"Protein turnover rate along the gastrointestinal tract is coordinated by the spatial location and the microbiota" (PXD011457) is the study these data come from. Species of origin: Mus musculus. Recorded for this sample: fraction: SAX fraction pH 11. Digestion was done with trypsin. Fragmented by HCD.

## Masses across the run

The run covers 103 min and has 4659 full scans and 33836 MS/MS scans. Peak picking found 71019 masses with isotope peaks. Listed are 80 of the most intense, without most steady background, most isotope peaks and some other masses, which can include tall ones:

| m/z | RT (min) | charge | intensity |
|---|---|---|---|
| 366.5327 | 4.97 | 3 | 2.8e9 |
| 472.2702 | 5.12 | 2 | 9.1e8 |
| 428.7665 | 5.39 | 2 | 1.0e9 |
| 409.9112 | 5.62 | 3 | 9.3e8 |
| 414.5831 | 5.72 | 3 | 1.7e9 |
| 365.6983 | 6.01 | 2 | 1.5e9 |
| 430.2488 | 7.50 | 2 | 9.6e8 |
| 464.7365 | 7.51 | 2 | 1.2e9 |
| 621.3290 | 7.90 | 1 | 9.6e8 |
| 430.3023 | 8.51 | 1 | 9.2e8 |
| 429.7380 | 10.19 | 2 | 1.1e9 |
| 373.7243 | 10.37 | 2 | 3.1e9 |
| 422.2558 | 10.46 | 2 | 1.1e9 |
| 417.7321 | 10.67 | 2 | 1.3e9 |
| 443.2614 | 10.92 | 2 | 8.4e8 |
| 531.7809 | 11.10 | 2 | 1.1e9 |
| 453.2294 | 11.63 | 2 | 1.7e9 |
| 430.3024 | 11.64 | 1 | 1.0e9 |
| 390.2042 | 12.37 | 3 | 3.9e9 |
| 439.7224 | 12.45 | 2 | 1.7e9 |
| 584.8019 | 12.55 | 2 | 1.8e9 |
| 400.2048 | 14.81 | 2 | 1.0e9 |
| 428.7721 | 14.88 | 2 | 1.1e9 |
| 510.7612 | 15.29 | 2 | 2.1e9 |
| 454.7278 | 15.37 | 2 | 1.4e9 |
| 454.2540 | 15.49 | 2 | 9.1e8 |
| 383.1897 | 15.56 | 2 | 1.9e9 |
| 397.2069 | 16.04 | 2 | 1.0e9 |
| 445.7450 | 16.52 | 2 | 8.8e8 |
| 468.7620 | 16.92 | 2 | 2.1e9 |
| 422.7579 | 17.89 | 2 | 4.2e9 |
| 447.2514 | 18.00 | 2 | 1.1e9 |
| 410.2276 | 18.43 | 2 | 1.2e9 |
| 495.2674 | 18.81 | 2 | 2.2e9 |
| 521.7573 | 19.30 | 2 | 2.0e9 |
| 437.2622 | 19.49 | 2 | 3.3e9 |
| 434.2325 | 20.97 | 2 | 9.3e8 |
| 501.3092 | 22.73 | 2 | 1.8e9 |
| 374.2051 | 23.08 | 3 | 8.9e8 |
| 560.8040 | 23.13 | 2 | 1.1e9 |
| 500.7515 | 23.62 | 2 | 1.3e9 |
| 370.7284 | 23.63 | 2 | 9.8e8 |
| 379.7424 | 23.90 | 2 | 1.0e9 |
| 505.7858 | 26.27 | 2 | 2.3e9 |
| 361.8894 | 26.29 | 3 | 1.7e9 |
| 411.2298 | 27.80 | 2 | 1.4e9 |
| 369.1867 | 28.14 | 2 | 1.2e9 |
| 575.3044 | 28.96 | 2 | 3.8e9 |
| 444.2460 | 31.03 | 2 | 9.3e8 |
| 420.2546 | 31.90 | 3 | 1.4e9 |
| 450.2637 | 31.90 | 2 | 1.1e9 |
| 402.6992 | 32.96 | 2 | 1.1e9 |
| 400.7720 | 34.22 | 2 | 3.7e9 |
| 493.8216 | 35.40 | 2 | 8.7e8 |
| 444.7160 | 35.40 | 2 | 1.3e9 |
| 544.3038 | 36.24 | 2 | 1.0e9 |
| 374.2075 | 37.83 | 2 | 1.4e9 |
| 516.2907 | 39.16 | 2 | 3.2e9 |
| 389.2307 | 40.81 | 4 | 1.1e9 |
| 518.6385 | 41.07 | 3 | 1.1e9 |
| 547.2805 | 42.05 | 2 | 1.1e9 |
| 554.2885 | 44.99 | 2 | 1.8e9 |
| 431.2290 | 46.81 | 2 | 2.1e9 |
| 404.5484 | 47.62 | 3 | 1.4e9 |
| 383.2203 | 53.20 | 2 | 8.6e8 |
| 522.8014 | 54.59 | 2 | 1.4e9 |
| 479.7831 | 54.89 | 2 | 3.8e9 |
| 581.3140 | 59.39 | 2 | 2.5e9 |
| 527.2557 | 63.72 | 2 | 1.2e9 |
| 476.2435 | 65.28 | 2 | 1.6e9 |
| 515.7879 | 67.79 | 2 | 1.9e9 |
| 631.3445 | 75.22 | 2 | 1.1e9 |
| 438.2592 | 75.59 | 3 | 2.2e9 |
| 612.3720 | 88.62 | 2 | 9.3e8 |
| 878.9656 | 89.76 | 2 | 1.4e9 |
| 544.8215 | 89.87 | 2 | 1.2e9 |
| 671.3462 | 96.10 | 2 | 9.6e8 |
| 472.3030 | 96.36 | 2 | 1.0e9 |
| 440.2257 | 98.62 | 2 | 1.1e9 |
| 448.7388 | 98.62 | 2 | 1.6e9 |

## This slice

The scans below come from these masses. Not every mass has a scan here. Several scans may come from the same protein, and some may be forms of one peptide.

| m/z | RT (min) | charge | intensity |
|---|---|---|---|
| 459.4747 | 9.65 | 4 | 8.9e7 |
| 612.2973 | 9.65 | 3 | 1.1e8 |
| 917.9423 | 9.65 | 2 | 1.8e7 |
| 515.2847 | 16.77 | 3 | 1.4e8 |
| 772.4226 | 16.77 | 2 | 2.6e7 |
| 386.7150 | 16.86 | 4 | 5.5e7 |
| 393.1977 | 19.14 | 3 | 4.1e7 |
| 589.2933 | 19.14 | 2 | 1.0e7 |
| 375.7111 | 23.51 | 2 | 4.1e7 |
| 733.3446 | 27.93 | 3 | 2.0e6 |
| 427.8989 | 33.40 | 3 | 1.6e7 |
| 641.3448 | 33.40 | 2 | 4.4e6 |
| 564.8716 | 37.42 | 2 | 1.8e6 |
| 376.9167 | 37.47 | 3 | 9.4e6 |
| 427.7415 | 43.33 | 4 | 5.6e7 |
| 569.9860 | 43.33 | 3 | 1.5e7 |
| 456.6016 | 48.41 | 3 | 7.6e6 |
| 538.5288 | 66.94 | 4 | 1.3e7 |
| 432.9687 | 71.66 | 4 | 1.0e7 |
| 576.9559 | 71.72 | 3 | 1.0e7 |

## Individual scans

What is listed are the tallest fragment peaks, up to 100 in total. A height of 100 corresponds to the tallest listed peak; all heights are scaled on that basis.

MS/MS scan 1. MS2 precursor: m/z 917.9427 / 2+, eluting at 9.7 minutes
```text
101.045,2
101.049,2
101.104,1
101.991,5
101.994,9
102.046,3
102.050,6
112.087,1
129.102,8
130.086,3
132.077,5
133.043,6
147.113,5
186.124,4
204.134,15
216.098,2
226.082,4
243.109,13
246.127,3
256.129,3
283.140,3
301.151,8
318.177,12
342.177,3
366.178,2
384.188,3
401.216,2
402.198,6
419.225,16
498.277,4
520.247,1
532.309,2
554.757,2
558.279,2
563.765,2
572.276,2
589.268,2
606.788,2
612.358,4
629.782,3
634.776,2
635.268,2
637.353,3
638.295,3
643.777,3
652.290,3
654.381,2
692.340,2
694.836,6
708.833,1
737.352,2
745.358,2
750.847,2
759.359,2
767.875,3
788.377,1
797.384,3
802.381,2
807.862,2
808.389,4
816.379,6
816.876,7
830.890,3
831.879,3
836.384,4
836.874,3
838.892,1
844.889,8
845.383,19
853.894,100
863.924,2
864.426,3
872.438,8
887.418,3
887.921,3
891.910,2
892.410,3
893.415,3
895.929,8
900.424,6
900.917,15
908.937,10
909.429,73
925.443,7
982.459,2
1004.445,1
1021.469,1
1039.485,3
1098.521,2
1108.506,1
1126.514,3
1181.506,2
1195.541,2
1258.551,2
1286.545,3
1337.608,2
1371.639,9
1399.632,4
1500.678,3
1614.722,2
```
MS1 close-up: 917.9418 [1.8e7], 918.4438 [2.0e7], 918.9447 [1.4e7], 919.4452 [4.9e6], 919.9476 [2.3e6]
Peak identities: 112.087 is imm R-NH3 | 129.102 is y1-H2O | 130.086 is y1-NH3 | 133.043 is imm C(cam) | 147.113 is y1 | 186.124 is y2-H2O | 204.134 is y2 | 216.098 is int(TN) | 226.082 is b2-NH3 | 243.109 is b2 | 301.151 is y3-NH3 | 318.177 is y3 | 342.177 is b3 | 401.216 is y4-H2O | 402.198 is y4-NH3 | 419.225 is y4 | 498.277 is b4 | 520.247 is b9-NH3++ | 532.309 is y5 | 563.765 is b10-NH3++ | 572.276 is b10++ | 637.353 is b5-NH3 | 643.777 is b11-NH3++ | 652.290 is b11++ | 654.381 is b5 | 692.340 is y6 | 708.833 is b12++ | 750.847 is b13-NH3++ | 759.359 is b13++ | 788.377 is y14-NH3++ | 797.384 is b6-NH3 | 807.862 is b14-NH3++ | 816.379 is b14++ | 816.876 is b14++ M+1 | 844.889 is b15++ | 893.415 is y9 | 908.937 is parent-H2O++ | 909.429 is parent-NH3++ | 925.443 is b7-NH3 | 982.459 is b8-NH3 | 1004.445 is y10-NH3 | 1021.469 is y10 | 1039.485 is b9-NH3 | 1126.514 is b10-NH3 | 1181.506 is y11 | 1286.545 is b11-NH3 | 1337.608 is y12 | 1399.632 is b12-NH3 | 1500.678 is b13-NH3 | 1614.722 is b14-NH3
Leading candidate: NQVRRC(cam)QGGSC(cam)ITNGK (99%)

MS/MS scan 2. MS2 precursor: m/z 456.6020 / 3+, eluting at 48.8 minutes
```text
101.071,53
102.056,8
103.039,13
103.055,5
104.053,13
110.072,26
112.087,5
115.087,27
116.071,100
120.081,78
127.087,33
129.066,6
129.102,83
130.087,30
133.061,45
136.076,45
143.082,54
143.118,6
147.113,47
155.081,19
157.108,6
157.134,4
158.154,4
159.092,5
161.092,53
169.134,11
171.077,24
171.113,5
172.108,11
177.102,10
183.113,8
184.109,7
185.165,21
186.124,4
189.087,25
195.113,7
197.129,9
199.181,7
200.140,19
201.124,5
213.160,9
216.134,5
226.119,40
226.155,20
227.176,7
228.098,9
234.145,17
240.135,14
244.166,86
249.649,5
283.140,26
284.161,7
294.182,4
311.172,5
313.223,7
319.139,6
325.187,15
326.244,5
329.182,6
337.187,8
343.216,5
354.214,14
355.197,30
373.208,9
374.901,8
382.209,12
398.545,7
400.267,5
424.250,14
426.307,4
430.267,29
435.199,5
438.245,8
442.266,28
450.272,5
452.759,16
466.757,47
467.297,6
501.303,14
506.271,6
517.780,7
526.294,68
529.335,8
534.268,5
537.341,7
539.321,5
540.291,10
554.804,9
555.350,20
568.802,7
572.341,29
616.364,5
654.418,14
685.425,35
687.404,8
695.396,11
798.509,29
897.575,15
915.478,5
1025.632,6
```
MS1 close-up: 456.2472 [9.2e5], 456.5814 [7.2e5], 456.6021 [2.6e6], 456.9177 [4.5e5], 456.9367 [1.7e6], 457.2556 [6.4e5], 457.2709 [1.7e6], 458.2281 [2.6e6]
Peak identities: 101.071 is imm Q | 102.056 is imm E | 129.102 is y1-H2O | 130.087 is y1-NH3 | 147.113 is y1 | 161.092 is a2 | 171.077 is b2-H2O | 189.087 is b2 | 226.155 is y2-H2O | 228.098 is b3-H2O | 244.166 is y2 | 283.140 is int(GPQ) | 311.172 is int(AKE-H2O) | 313.223 is int(LAK) | 325.187 is int(PQV) | 326.244 is int(VIL) | 329.182 is int(AKE) | 343.216 is y6++ | 355.197 is y3-H2O | 373.208 is y3 | 374.901 is y10+++ | 382.209 is int(GPQV) | 426.307 is int(ILAK) | 442.266 is int(LAKE) | 501.303 is y4 | 572.341 is y5 | 685.425 is y6 | 798.509 is y7 | 897.575 is y8 | 1025.632 is y9
Leading candidate: STGPQVILAKEPK (99%)

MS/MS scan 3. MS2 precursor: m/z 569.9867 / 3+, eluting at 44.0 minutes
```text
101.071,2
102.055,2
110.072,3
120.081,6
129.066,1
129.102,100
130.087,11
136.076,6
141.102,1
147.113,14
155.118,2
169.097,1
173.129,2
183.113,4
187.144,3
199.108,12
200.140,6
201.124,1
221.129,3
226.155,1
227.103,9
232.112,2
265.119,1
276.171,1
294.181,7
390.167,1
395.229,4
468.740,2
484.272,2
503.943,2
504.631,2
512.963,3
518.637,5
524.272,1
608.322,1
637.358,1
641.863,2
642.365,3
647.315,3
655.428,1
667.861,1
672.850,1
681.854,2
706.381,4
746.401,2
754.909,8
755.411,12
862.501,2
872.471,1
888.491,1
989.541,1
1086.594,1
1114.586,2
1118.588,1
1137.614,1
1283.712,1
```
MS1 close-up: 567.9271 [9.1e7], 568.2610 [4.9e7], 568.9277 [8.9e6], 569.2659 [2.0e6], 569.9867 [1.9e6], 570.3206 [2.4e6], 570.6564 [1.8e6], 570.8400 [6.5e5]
Peak identities: 102.055 is imm E | 120.081 is imm F | 129.102 is y1-H2O | 130.087 is y1-NH3 | 136.076 is imm Y | 147.113 is y1 | 183.113 is b2-NH3 | 200.140 is b2 | 276.171 is y2-H2O | 294.181 is y2 | 390.167 is int(PEY) | 395.229 is y3 | 524.272 is y4 | 637.358 is y5 | 641.863 is y10++ | 642.365 is y10++ M+1 | 647.315 is int(PEYTR) | 706.381 is y11++ | 746.401 is y12-NH3++ | 754.909 is y12++ | 755.411 is y12++ M+1 | 862.501 is y7
Leading candidate: AKPEYTRPKLETFK (99%)

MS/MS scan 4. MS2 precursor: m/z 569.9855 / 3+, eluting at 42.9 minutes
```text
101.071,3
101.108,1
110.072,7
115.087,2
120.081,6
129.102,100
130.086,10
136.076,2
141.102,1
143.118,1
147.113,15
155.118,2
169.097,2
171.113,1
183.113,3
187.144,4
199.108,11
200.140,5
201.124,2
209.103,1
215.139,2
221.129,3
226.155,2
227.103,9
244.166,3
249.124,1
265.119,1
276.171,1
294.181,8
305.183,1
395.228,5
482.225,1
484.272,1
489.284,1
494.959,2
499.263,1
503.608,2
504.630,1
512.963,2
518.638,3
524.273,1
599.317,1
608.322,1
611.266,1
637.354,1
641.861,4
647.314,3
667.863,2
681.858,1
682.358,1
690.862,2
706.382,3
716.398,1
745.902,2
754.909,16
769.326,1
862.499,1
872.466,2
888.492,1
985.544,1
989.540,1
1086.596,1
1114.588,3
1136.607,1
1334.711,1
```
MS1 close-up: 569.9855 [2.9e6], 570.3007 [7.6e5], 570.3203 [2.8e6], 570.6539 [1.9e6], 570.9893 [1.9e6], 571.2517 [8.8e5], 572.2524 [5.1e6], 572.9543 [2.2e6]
The same precursor as scan 3. Recurring here: that scan's y2, y3, y4, y5, y7, y10++, y11++ and y12++.
Peak identities: 101.108 is imm K | 120.081 is imm F | 129.102 is y1-H2O | 130.086 is y1-NH3 | 136.076 is imm Y | 147.113 is y1 | 183.113 is b2-NH3 | 200.140 is b2 | 276.171 is y2-H2O | 294.181 is y2 | 395.228 is y3 | 503.608 is y12+++ | 524.273 is y4 | 637.354 is y5 | 641.861 is y10++ | 647.314 is int(PEYTR) | 706.382 is y11++ | 716.398 is int(PKLETF) | 745.902 is y12-H2O++ | 754.909 is y12++ | 862.499 is y7
Leading candidate: AKPEYTRPKLETFK (99%)

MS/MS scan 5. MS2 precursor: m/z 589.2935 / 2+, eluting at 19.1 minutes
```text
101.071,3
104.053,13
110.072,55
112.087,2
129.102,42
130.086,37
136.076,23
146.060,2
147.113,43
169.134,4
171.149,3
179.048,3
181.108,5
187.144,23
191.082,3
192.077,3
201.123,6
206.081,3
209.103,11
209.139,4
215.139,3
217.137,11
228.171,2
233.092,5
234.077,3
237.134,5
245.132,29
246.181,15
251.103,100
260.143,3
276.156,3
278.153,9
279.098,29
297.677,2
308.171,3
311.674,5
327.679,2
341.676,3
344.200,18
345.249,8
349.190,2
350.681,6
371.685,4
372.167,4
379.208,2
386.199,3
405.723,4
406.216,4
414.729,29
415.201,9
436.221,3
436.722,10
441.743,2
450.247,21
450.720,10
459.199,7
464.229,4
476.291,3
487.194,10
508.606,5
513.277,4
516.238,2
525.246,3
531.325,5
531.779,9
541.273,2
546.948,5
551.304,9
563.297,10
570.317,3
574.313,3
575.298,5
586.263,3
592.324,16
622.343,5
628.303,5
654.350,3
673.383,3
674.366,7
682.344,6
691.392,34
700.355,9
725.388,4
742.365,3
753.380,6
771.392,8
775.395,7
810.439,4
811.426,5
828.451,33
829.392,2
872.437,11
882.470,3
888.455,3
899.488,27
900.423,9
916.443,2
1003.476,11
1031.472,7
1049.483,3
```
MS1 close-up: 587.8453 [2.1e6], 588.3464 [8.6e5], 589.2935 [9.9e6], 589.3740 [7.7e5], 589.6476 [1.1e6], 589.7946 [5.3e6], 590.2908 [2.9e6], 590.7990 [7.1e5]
Peak identities: 104.053 is imm M | 110.072 is imm H | 112.087 is imm R-NH3 | 129.102 is y1-H2O | 130.086 is y1-NH3 | 136.076 is imm Y | 147.113 is y1 | 181.108 is int(AH-CO) | 209.103 is int(AH) | 209.139 is int(HV-CO) | 237.134 is int(HV) | 251.103 is a2 | 260.143 is y2-H2O | 278.153 is y2 | 279.098 is b2 | 308.171 is int(AHV) | 349.190 is y3 | 371.685 is b6++ | 372.167 is int(YAH) | 405.723 is y7-H2O++ | 406.216 is y7-NH3++ | 414.729 is y7++ | 415.201 is b7++ | 436.221 is y4 | 450.247 is y8++ | 450.720 is b8++ | 459.199 is a4 | 487.194 is b4 | 516.238 is b9++ | 531.779 is y9++ | 574.313 is y5-H2O | 575.298 is y5-NH3 | 586.263 is b5 | 592.324 is y5 | 673.383 is y6-H2O | 674.366 is y6-NH3 | 691.392 is y6 | 742.365 is b6 | 810.439 is y7-H2O | 811.426 is y7-NH3 | 828.451 is y7 | 829.392 is b7 | 872.437 is a8 | 899.488 is y8 | 900.423 is b8 | 1003.476 is a9 | 1031.472 is b9
Leading candidate: DYAHVRSAMK (99%)

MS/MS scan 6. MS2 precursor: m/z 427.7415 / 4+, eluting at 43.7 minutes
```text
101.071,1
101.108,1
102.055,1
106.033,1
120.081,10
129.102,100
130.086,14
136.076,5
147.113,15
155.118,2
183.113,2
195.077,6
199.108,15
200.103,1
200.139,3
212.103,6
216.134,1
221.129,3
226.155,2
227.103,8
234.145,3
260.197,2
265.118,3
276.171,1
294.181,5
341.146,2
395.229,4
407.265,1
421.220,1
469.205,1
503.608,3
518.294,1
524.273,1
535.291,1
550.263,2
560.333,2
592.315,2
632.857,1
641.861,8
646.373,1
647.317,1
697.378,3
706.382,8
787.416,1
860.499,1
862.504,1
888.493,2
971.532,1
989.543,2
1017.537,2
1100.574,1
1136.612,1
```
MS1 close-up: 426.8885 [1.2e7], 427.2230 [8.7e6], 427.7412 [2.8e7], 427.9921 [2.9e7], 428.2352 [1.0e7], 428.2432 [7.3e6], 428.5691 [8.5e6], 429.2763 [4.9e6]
Same neutral mass as scan 3, at another charge and at about the same time. The peaks in common include scan 3's b2, y1, y2, y3, y4, y7, y10++ and y11++.
Peak identities: 101.108 is imm K | 102.055 is imm E | 120.081 is imm F | 129.102 is y1-H2O | 130.086 is y1-NH3 | 136.076 is imm Y | 147.113 is y1 | 183.113 is b2-NH3 | 200.139 is b2 | 276.171 is y2-H2O | 294.181 is y2 | 395.229 is y3 | 421.220 is int(YTR) | 503.608 is y12+++ | 524.273 is y4 | 550.263 is int(EYTR) | 560.333 is y9++ | 632.857 is y10-H2O++ | 641.861 is y10++ | 647.317 is int(PEYTR) | 697.378 is y11-H2O++ | 706.382 is y11++ | 862.504 is y7
Leading candidate: AKPEYTRPKLETFK (99%)

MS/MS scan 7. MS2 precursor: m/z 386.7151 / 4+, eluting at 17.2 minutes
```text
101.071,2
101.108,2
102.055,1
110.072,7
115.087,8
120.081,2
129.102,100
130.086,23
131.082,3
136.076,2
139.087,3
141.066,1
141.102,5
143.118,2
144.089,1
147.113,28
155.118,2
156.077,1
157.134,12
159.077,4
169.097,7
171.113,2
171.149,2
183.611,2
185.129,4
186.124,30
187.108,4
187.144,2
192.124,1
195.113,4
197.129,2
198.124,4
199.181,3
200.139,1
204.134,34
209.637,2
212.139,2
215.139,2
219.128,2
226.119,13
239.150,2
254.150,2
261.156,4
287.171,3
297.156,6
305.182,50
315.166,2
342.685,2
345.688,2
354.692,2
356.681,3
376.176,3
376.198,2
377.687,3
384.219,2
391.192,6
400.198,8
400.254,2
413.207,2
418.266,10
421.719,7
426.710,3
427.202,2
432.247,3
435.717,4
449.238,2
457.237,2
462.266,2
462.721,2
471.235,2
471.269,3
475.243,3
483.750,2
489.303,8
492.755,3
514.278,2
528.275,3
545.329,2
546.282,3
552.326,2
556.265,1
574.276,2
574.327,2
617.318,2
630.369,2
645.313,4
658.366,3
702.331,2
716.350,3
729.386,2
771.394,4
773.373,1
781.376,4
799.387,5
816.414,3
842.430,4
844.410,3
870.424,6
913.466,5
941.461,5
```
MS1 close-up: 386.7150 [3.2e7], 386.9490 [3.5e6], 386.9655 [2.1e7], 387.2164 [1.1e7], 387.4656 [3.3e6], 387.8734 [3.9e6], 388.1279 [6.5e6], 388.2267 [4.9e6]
Peak identities: 101.071 is imm Q | 101.108 is imm K | 129.102 is y1-H2O | 130.086 is y1-NH3 | 144.089 is y3-H2O++ | 147.113 is y1 | 169.097 is b2-NH3 | 186.124 is b2 | 187.108 is y2-NH3 | 204.134 is y2 | 209.637 is y4++ | 287.171 is y3-H2O | 297.156 is int(PQA) | 305.182 is y3 | 376.198 is b11+++ | 400.254 is y4-H2O | 418.266 is y4 | 449.238 is b8++ | 483.750 is b9-H2O++ | 489.303 is y5 | 492.755 is b9++ | 528.275 is b10++ | 552.326 is int(PQAVR)
Leading candidate: GKPQAVRC(cam)SAAITGK (99%)

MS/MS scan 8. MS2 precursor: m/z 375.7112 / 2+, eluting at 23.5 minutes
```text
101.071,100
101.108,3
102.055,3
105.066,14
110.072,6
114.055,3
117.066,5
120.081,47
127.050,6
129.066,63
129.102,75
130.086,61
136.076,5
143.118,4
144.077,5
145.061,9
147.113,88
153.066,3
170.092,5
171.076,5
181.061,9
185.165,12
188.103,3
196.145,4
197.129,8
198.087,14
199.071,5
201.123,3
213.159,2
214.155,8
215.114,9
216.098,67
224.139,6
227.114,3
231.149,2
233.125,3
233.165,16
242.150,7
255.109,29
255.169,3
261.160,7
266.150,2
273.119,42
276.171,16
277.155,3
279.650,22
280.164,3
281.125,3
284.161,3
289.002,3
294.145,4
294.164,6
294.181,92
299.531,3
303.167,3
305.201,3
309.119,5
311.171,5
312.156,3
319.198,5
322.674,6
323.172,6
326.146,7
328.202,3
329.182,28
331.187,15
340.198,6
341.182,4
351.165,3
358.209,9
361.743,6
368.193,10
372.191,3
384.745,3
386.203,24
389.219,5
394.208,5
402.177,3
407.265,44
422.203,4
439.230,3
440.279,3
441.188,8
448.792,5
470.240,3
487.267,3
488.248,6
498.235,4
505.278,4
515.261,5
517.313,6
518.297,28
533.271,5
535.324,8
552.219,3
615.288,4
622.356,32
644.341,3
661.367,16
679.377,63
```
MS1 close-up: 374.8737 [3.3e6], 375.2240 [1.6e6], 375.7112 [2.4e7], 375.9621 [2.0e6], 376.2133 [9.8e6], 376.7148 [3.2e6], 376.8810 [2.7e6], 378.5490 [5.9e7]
Peak identities: 101.071 is a2 | 101.108 is imm K | 117.066 is int(GS-CO) | 120.081 is imm F | 127.050 is int(GS-H2O) | 129.066 is b2 | 129.102 is y1-H2O | 130.086 is y1-NH3 | 145.061 is int(GS) | 147.113 is y1 | 188.103 is a3 | 198.087 is b3-H2O | 214.155 is int(QL-CO) | 216.098 is b3 | 233.165 is int(LF-CO) | 242.150 is int(QL) | 255.109 is int(GSQ-H2O) | 261.160 is int(LF) | 273.119 is int(GSQ) | 276.171 is y2-H2O | 277.155 is y2-NH3 | 294.181 is y2 | 303.167 is y5-NH3++ | 311.171 is int(SQL-H2O) | 326.146 is b4-H2O | 329.182 is int(SQL) | 331.187 is y6-H2O++ | 386.203 is int(GSQL) | 389.219 is int(QLF) | 407.265 is y3 | 439.230 is b5-H2O | 517.313 is y4-H2O | 518.297 is y4-NH3 | 535.324 is y4 | 622.356 is y5 | 661.367 is y6-H2O | 679.377 is y6
Leading candidate: AGSQLFK (99%)

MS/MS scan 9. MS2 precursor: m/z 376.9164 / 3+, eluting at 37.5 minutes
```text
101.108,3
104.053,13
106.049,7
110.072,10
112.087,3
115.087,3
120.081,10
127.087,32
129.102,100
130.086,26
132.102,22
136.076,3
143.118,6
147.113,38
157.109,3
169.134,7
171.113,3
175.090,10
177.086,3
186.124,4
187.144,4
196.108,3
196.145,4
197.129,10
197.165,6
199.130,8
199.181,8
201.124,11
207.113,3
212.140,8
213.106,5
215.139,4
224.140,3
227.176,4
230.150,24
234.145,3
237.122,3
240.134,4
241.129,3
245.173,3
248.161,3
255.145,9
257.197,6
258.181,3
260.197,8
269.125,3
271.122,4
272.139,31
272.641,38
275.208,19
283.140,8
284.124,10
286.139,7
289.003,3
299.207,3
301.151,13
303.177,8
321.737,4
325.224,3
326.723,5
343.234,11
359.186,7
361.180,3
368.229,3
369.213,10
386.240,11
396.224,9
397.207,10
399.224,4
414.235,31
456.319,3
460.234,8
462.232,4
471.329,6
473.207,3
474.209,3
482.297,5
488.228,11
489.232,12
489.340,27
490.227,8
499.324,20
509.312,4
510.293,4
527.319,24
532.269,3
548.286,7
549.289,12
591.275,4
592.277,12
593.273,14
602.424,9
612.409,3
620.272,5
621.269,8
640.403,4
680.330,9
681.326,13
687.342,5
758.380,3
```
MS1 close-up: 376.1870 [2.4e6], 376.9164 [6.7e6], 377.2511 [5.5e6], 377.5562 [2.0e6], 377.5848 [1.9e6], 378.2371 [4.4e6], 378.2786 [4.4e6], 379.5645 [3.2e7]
Peak identities: 101.108 is a1 | 129.102 is y1-H2O | 130.086 is y1-NH3 | 147.113 is y1 | 186.124 is b2 | 245.173 is y4++ | 257.197 is y2-H2O | 258.181 is y2-NH3 | 275.208 is y2 | 283.140 is b3-H2O | 284.124 is b3-NH3 | 286.139 is int(GDL) | 301.151 is b3 | 325.224 is int(LTK-H2O) | 343.234 is int(LTK) | 386.240 is a4 | 396.224 is b4-H2O | 397.207 is b4-NH3 | 399.224 is int(GDLL) | 414.235 is b4 | 456.319 is int(ILTK) | 471.329 is y4-H2O | 489.340 is y4 | 499.324 is a5 | 509.312 is b5-H2O | 510.293 is b5-NH3 | 527.319 is b5 | 602.424 is y5 | 612.409 is a6 | 640.403 is b6
Leading candidate: KGDLLILTKK (99%)

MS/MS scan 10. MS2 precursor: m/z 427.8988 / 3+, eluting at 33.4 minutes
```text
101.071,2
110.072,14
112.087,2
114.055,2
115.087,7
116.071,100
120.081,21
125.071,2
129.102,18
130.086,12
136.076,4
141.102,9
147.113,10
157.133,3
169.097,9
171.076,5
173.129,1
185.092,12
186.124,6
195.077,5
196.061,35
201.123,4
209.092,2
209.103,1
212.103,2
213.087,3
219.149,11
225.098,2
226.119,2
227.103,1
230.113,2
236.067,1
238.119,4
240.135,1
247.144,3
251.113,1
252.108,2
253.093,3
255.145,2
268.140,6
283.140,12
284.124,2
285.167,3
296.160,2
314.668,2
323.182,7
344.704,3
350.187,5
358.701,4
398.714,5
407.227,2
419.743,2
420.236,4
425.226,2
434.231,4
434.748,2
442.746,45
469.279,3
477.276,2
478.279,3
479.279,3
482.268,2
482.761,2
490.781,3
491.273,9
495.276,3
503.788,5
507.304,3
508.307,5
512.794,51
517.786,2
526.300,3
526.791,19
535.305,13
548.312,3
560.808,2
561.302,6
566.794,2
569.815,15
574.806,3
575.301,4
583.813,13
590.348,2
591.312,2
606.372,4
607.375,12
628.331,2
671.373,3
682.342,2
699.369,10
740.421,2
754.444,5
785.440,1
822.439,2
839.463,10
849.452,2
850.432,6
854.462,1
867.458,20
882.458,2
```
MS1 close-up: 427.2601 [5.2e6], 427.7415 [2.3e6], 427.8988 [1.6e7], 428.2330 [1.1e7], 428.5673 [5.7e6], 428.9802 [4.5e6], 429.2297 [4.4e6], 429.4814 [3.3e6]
Peak identities: 101.071 is a1 | 112.087 is imm R-NH3 | 116.071 is y1 | 120.081 is imm F | 141.102 is int(AP-CO) | 169.097 is int(AP) | 212.103 is y2-H2O | 213.087 is y2-NH3 | 230.113 is y2 | 240.135 is int(APA) | 268.140 is b2-NH3 | 283.140 is y3-H2O | 284.124 is y3-NH3 | 285.167 is b2 | 314.668 is b5-NH3++ | 323.182 is b5++ | 350.187 is b6-NH3++ | 358.701 is b6++ | 398.714 is b7-NH3++ | 407.227 is b7++ | 434.231 is b8-NH3++ | 442.746 is b8++ | 482.268 is b9-H2O++ | 482.761 is b9-NH3++ | 491.273 is b9++ | 517.786 is b10-H2O++ | 526.791 is b10++ | 574.806 is b11-H2O++ | 575.301 is b11-NH3++ | 583.813 is b11++ | 628.331 is b5-NH3 | 699.369 is b6-NH3 | 867.458 is b8-NH3
Leading candidate: QRGFRAPAPANP (99%)

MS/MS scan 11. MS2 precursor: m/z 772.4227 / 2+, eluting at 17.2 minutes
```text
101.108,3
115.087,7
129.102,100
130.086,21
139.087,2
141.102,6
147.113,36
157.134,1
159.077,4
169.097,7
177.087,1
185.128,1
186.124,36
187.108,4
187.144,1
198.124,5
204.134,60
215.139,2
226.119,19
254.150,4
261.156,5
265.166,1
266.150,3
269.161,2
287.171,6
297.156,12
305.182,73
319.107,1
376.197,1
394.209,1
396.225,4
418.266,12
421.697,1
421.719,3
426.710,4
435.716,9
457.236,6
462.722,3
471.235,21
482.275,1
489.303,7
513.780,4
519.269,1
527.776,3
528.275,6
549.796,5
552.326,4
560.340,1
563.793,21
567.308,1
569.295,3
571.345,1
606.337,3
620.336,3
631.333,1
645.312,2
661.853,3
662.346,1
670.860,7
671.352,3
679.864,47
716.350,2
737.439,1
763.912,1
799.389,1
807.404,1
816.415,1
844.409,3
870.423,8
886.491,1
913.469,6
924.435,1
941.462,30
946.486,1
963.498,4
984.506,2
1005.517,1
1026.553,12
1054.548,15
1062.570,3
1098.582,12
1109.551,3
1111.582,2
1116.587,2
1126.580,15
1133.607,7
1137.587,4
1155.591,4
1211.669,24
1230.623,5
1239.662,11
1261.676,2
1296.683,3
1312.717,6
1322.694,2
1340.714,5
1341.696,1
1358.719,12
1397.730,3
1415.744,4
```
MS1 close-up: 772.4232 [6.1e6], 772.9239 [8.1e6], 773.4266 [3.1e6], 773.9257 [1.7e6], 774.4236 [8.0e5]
The same neutral mass as scan 7, at another charge and at about the same time. Shared peaks include that scan's b2, b10++, y1, y2, y3, y4 and y5.
Peak identities: 101.108 is imm K | 129.102 is y1-H2O | 130.086 is y1-NH3 | 147.113 is y1 | 157.134 is int(AI-CO) | 159.077 is int(SA) | 169.097 is b2-NH3 | 185.128 is int(AI) | 186.124 is b2 | 187.108 is y2-NH3 | 187.144 is int(IT-CO) | 198.124 is int(PQ-CO) | 204.134 is y2 | 215.139 is int(IT) | 226.119 is int(PQ) | 265.166 is b3-H2O | 266.150 is b3-NH3 | 287.171 is y3-H2O | 297.156 is int(PQA) | 305.182 is y3 | 319.107 is int(C(cam)SA) | 394.209 is b4-NH3 | 396.225 is int(PQAV) | 418.266 is y4 | 482.275 is b5 | 489.303 is y5 | 519.269 is b10-H2O++ | 528.275 is b10++ | 552.326 is int(PQAVR) | 560.340 is y6 | 563.793 is b11++ | 567.308 is y11++ | 620.336 is b12++ | 631.333 is y12++ | 661.853 is b13-H2O++ | 662.346 is b13-NH3++ | 670.860 is b13++ | 671.352 is y13-NH3++ | 679.864 is y13++ | 737.439 is b7 | 763.912 is parent-NH3++ | 807.404 is y8 | 946.486 is y9-NH3 | 963.498 is y9 | 984.506 is b9 | 1062.570 is y10 | 1098.582 is a11 | 1109.551 is b11-NH3 | 1116.587 is y11-NH3 | 1126.580 is b11 | 1133.607 is y11 | 1211.669 is a12 | 1239.662 is b12 | 1261.676 is y12 | 1312.717 is a13 | 1322.694 is b13-H2O | 1340.714 is b13 | 1341.696 is y13-NH3 | 1358.719 is y13 | 1397.730 is b14
Leading candidate: GKPQAVRC(cam)SAAITGK (99%)

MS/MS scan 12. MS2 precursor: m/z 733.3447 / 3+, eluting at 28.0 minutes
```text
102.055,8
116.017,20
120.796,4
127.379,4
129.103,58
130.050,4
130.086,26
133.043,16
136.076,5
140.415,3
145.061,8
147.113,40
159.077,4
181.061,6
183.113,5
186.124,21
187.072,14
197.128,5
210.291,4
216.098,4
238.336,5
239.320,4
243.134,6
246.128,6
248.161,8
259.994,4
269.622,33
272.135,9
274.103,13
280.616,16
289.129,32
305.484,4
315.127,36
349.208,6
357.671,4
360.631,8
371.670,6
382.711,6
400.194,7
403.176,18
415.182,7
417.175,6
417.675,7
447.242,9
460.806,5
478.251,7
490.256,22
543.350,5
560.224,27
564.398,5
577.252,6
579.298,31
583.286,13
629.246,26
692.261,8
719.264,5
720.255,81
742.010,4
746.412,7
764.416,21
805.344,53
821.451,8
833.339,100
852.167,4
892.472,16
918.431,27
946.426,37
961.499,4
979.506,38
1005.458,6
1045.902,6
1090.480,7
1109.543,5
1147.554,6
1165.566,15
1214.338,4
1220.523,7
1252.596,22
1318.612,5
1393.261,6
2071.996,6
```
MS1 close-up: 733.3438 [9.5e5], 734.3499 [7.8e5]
Peak identities: 102.055 is imm E | 129.103 is y1-H2O | 130.086 is y1-NH3 | 133.043 is imm C(cam) | 145.061 is int(SG) | 147.113 is y1 | 159.077 is int(GE-CO) | 186.124 is int(GK) | 187.072 is int(GE) | 216.098 is int(SGA) | 248.161 is y2 | 272.135 is b2 | 274.103 is int(SGE) | 280.616 is b4++ | 349.208 is y3 | 360.631 is b5++ | 382.711 is y7++ | 400.194 is b3 | 417.175 is b6++ | 478.251 is y4 | 490.256 is y10++ | 560.224 is b4 | 579.298 is y5 | 583.286 is y12++ | 692.261 is a5 | 720.255 is b5 | 764.416 is y7 | 805.344 is a6 | 833.339 is b6 | 892.472 is y9 | 918.431 is a7 | 946.426 is b7 | 961.499 is y10-H2O | 979.506 is y10 | 1090.480 is b9 | 1147.554 is y12-H2O | 1165.566 is y12 | 1252.596 is y13
Leading candidate: RDQC(cam)C(cam)IISGESGAGKTETTK (99%)

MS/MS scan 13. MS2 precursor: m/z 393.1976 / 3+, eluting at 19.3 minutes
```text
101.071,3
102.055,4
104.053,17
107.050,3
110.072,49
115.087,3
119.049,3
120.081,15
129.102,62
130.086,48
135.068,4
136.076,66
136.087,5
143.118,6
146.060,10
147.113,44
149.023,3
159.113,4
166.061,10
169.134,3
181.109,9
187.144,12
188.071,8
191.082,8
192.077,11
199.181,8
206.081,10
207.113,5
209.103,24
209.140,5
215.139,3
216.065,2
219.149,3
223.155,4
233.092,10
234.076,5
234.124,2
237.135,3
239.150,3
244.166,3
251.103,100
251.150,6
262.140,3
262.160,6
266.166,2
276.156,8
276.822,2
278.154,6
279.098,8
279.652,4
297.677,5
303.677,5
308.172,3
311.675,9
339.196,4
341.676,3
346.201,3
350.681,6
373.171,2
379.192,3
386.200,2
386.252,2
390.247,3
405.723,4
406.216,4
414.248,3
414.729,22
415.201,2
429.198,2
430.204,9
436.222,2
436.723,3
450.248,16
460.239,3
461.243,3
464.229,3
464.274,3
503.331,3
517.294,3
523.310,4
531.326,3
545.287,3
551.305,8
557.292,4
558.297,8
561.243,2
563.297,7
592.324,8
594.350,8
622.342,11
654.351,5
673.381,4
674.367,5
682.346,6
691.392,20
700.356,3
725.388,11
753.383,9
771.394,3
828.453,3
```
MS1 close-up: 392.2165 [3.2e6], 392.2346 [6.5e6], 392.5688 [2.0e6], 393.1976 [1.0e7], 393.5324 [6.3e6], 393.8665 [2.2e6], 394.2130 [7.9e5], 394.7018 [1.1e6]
The same neutral mass as scan 5, in a different charge state and at about the same time. Shared peaks include that scan's y1, y2, y4, y5, y6, y7, y7++ and y8++.
Peak identities: 104.053 is imm M | 110.072 is imm H | 129.102 is y1-H2O | 130.086 is y1-NH3 | 136.076 is imm Y | 147.113 is y1 | 181.109 is int(AH-CO) | 209.103 is int(AH) | 209.140 is int(HV-CO) | 237.135 is int(HV) | 251.103 is a2 | 276.822 is y7+++ | 278.154 is y2 | 279.098 is b2 | 308.172 is int(AHV) | 346.201 is y6++ | 405.723 is y7-H2O++ | 406.216 is y7-NH3++ | 414.248 is int(VRSA) | 414.729 is y7++ | 415.201 is b7++ | 436.222 is y4 | 450.248 is y8++ | 464.274 is int(AHVR) | 592.324 is y5 | 673.381 is y6-H2O | 674.367 is y6-NH3 | 691.392 is y6 | 828.453 is y7
Leading candidate: DYAHVRSAMK (99%)
Looks chimeric with: ARSDMLLSRK [z=3] - 390.247 is y3 | 430.204 is b4 | 503.331 is y4 | 561.243 is b5

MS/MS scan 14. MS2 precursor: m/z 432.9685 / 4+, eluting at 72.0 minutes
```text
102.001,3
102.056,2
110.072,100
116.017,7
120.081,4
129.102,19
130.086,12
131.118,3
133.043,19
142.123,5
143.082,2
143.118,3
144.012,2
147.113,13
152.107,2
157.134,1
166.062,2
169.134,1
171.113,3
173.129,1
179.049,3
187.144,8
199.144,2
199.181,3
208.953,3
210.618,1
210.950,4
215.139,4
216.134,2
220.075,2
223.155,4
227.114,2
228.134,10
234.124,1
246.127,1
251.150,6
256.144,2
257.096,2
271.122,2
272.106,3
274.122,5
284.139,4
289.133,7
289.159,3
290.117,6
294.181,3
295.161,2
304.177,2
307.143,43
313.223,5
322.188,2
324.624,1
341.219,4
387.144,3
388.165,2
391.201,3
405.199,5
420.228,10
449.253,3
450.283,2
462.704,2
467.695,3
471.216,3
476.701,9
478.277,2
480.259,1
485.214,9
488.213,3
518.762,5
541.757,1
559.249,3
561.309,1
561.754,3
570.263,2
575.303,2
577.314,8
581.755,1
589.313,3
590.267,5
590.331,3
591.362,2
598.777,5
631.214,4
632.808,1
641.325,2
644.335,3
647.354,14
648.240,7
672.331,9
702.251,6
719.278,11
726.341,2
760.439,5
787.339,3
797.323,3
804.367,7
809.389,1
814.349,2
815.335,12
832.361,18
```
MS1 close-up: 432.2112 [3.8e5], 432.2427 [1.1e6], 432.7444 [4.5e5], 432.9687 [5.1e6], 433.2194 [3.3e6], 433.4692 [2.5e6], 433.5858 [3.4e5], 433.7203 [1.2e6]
Peak identities: 102.056 is imm E | 110.072 is imm H | 129.102 is y1-H2O | 130.086 is y1-NH3 | 133.043 is a1 | 143.118 is int(LG-CO) | 147.113 is y1 | 171.113 is int(LG) | 210.618 is y3++ | 220.075 is a2 | 223.155 is int(IH-CO) | 228.134 is int(LGG) | 246.127 is int(IC(cam)-CO) | 251.150 is int(IH) | 274.122 is int(IC(cam)) | 289.133 is y2-H2O | 290.117 is y2-NH3 | 307.143 is y2 | 322.188 is int(AIH) | 324.624 is b5++ | 341.219 is int(LGGL) | 387.144 is b3-NH3 | 420.228 is y3 | 449.253 is y8++ | 476.701 is b8-NH3++ | 485.214 is b8++ | 488.213 is int(SRED) | 541.757 is b9++ | 561.754 is b10-NH3++ | 570.263 is b10++ | 590.267 is b11-NH3++ | 590.331 is y5 | 598.777 is b11++ | 631.214 is b5-NH3 | 647.354 is y6 | 648.240 is b5 | 702.251 is b6-NH3 | 719.278 is b6 | 760.439 is y7 | 804.367 is a7 | 814.349 is b7-H2O | 815.335 is b7-NH3 | 832.361 is b7
Leading candidate: C(cam)SREDAIHLGGLIC(cam)K (99%)

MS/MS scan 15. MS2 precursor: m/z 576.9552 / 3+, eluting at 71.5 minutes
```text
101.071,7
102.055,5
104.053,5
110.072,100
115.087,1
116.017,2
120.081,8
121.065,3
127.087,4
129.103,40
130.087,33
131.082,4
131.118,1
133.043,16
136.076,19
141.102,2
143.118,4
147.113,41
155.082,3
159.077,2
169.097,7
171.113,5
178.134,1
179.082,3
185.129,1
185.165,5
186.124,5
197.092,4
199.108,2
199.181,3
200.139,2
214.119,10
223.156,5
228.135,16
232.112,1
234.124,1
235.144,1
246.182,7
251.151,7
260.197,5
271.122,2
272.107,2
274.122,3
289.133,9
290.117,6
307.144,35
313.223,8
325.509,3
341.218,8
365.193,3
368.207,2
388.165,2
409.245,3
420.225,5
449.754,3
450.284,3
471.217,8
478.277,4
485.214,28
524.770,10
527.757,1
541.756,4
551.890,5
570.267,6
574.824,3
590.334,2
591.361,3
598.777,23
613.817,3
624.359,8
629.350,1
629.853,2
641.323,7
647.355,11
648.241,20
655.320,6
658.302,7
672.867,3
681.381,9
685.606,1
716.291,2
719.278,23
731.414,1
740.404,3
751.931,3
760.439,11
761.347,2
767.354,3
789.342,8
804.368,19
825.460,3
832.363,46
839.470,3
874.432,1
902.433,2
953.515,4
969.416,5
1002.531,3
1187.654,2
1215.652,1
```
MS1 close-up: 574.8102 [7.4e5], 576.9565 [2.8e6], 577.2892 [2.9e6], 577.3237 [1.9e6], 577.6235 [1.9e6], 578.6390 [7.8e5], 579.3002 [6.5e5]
The same neutral mass as scan 14, at another charge and at about the same time. Shared peaks include scan 14's b10++, b11++, y1, y2, y3, y5, y6 and y7.
Peak identities: 102.055 is imm E | 110.072 is imm H | 129.103 is y1-H2O | 130.087 is y1-NH3 | 133.043 is a1 | 143.118 is int(LG-CO) | 147.113 is y1 | 171.113 is int(LG) | 185.129 is int(AI) | 223.156 is int(IH-CO) | 228.135 is int(LGG) | 251.151 is int(IH) | 274.122 is int(IC(cam)) | 289.133 is y2-H2O | 290.117 is y2-NH3 | 307.144 is y2 | 341.218 is int(LGGL) | 365.193 is int(HLGG) | 420.225 is y3 | 485.214 is b8++ | 541.756 is b9++ | 570.267 is b10++ | 590.334 is y5 | 598.777 is b11++ | 647.355 is y6 | 648.241 is b5 | 655.320 is b12++ | 719.278 is b6 | 760.439 is y7 | 804.368 is a7 | 832.363 is b7 | 969.416 is b8
Leading candidate: C(cam)SREDAIHLGGLIC(cam)K (99%)

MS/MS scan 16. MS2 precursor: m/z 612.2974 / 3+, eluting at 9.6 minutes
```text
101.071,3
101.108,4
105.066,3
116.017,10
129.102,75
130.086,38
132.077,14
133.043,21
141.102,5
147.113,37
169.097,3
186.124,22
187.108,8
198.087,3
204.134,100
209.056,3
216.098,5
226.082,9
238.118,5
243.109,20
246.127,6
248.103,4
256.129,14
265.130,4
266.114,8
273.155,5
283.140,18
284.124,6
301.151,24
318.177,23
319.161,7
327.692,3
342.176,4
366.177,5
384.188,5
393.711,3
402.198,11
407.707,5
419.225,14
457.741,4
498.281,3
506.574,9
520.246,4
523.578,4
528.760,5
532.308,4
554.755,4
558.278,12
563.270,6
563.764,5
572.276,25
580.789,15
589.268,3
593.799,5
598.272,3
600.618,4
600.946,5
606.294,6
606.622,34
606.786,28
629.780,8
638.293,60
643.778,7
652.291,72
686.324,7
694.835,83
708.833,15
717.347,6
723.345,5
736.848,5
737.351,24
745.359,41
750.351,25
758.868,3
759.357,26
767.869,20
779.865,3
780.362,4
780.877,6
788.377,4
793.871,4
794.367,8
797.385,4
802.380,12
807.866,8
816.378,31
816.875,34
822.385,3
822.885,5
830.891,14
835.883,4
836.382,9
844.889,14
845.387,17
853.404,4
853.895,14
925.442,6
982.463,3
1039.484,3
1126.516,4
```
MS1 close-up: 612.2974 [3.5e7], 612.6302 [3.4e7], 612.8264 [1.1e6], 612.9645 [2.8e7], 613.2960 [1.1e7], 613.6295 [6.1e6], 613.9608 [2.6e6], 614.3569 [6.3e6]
The same neutral mass as scan 1, at another charge and at about the same time. The peaks in common include that scan's b13++, b14++, b15++, y1, y2, y3, y4 and y5.
Peak identities: 101.071 is imm Q | 101.108 is imm K | 129.102 is y1-H2O | 130.086 is y1-NH3 | 133.043 is imm C(cam) | 147.113 is y1 | 186.124 is y2-H2O | 187.108 is y2-NH3 | 198.087 is int(TN-H2O) | 204.134 is y2 | 216.098 is int(TN) | 226.082 is b2-NH3 | 243.109 is b2 | 301.151 is y3-NH3 | 318.177 is y3 | 327.692 is b5++ | 342.176 is b3 | 402.198 is y4-NH3 | 407.707 is b6++ | 419.225 is y4 | 498.281 is b4 | 520.246 is b9-NH3++ | 528.760 is b9++ | 532.308 is y5 | 563.270 is b10-H2O++ | 563.764 is b10-NH3++ | 572.276 is b10++ | 606.294 is parent-H2O+++ | 606.622 is parent-NH3+++ | 643.778 is b11-NH3++ | 652.291 is b11++ | 708.833 is b12++ | 750.351 is b13-H2O++ | 759.357 is b13++ | 788.377 is y14-NH3++ | 797.385 is b6-NH3 | 807.866 is b14-NH3++ | 816.378 is b14++ | 816.875 is b14++ M+1 | 835.883 is b15-H2O++ | 844.889 is b15++ | 845.387 is b15++ M+1 | 925.442 is b7-NH3 | 982.463 is b8-NH3 | 1039.484 is b9-NH3 | 1126.516 is b10-NH3
Leading candidate: NQVRRC(cam)QGGSC(cam)ITNGK (99%)

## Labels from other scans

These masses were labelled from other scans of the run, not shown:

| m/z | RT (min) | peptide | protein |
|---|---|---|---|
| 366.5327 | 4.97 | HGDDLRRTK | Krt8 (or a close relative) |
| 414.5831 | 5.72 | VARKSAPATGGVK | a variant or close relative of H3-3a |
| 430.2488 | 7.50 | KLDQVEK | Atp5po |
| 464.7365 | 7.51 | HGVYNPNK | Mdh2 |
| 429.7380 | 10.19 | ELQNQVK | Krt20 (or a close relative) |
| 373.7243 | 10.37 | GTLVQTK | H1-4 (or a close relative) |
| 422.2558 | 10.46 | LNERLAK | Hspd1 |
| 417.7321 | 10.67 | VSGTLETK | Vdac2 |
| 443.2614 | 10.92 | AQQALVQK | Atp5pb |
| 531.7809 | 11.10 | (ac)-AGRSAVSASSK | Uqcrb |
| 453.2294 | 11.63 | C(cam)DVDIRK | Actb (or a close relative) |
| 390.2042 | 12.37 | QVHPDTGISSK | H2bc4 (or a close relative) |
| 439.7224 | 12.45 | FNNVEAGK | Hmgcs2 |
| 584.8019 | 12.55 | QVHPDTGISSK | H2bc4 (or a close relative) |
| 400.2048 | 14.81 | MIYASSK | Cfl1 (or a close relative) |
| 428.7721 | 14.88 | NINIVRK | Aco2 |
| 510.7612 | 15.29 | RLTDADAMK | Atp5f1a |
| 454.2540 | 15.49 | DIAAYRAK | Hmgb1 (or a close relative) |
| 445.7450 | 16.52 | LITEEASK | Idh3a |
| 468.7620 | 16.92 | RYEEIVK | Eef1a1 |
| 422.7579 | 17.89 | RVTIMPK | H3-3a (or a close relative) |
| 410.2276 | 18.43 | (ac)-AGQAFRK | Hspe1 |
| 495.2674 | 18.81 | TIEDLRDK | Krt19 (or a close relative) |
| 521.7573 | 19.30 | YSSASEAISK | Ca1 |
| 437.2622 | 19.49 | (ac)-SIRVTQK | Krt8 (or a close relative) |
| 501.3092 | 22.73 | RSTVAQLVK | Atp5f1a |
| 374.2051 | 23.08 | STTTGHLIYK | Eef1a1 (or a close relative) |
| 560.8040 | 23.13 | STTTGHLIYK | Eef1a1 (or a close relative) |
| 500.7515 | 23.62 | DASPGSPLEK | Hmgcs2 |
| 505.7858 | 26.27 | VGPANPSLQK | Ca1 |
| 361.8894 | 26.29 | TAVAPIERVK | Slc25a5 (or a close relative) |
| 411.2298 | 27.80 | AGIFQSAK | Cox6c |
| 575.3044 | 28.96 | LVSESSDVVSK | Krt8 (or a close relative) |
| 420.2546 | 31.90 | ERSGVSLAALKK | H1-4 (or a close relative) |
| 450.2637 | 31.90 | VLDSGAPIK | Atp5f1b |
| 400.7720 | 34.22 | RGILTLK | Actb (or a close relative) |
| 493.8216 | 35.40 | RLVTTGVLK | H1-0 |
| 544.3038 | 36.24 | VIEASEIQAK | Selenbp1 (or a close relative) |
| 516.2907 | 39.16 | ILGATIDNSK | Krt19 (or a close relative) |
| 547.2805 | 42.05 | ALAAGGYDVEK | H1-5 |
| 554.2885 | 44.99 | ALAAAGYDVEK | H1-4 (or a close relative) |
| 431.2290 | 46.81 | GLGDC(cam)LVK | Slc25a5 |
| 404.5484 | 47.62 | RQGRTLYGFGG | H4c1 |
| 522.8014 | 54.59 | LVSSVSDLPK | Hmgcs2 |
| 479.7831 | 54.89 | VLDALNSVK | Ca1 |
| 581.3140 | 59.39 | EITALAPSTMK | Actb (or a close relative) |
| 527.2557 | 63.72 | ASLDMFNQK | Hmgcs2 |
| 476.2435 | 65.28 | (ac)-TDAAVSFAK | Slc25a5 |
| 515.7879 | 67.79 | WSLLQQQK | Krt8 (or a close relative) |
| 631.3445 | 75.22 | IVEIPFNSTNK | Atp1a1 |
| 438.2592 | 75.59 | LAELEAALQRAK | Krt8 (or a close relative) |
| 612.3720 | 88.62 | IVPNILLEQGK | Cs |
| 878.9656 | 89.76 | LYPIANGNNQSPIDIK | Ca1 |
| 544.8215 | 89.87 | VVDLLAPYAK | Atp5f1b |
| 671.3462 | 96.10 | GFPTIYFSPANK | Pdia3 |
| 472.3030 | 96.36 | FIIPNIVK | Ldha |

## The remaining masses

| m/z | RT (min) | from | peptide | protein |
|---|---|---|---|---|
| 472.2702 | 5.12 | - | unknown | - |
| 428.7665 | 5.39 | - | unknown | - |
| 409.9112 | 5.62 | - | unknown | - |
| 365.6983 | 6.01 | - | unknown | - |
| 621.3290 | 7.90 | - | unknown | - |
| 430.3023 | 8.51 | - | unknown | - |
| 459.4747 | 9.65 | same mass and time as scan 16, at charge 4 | NQVRRC(cam)QGGSC(cam)ITNGK | Clca1 |
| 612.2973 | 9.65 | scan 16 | NQVRRC(cam)QGGSC(cam)ITNGK | Clca1 |
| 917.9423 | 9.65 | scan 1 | NQVRRC(cam)QGGSC(cam)ITNGK | Clca1 |
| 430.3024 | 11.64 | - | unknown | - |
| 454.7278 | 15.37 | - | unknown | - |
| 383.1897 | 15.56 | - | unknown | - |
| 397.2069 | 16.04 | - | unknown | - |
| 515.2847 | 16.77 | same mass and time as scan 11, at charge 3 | GKPQAVRC(cam)SAAITGK | Clca1 |
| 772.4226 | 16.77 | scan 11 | GKPQAVRC(cam)SAAITGK | Clca1 |
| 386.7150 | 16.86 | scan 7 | GKPQAVRC(cam)SAAITGK | Clca1 |
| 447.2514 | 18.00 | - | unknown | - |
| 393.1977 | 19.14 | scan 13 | DYAHVRSAMK | Myo7b |
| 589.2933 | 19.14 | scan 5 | DYAHVRSAMK | Myo7b |
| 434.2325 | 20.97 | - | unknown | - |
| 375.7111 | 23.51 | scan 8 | AGSQLFK | Myo7b |
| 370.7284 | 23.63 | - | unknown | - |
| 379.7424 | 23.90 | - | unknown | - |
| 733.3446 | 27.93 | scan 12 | RDQC(cam)C(cam)IISGESGAGKTETTK | Myo7b |
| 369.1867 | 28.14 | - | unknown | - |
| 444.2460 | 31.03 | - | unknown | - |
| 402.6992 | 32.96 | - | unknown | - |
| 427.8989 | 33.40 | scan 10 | QRGFRAPAPANP | Myo7b |
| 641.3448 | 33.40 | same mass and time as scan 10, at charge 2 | QRGFRAPAPANP | Myo7b |
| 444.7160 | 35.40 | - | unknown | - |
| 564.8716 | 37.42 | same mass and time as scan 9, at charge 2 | KGDLLILTKK | Myo7b |
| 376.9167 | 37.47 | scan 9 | KGDLLILTKK | Myo7b |
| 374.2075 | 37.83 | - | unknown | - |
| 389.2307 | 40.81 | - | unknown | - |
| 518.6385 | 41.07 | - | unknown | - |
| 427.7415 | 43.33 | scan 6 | AKPEYTRPKLETFK | Clca1 |
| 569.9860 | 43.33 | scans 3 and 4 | AKPEYTRPKLETFK | Clca1 |
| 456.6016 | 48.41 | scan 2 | STGPQVILAKEPK | Myo7b |
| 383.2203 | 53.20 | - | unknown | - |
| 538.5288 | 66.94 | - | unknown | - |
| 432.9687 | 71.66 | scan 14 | C(cam)SREDAIHLGGLIC(cam)K | Myo7b |
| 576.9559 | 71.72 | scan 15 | C(cam)SREDAIHLGGLIC(cam)K | Myo7b |
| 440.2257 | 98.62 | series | likely an ethoxylated polymer, in a series with steps of C2H4O | - |
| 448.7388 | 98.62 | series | likely an ethoxylated polymer, in a series with steps of C2H4O | - |

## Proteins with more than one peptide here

- Scans 1, 3, 4, 6, 7, 11 and 16: 3 peptides of Calcium-activated chloride channel regulator 1 (Clca1, Q9D7Z6). These scans cover residues 87-100 and 180-210 of its 913 residues.
- Scans 2, 5, 8, 9, 10, 12, 13, 14 and 15: 7 peptides of Unconventional myosin-VIIb (Myo7b, Q99MZ6). These scans cover residues 150-169, 297-306, 612-618, 880-892, 1522-1531, 1923-1937 and 2102-2113 of its 2113 residues.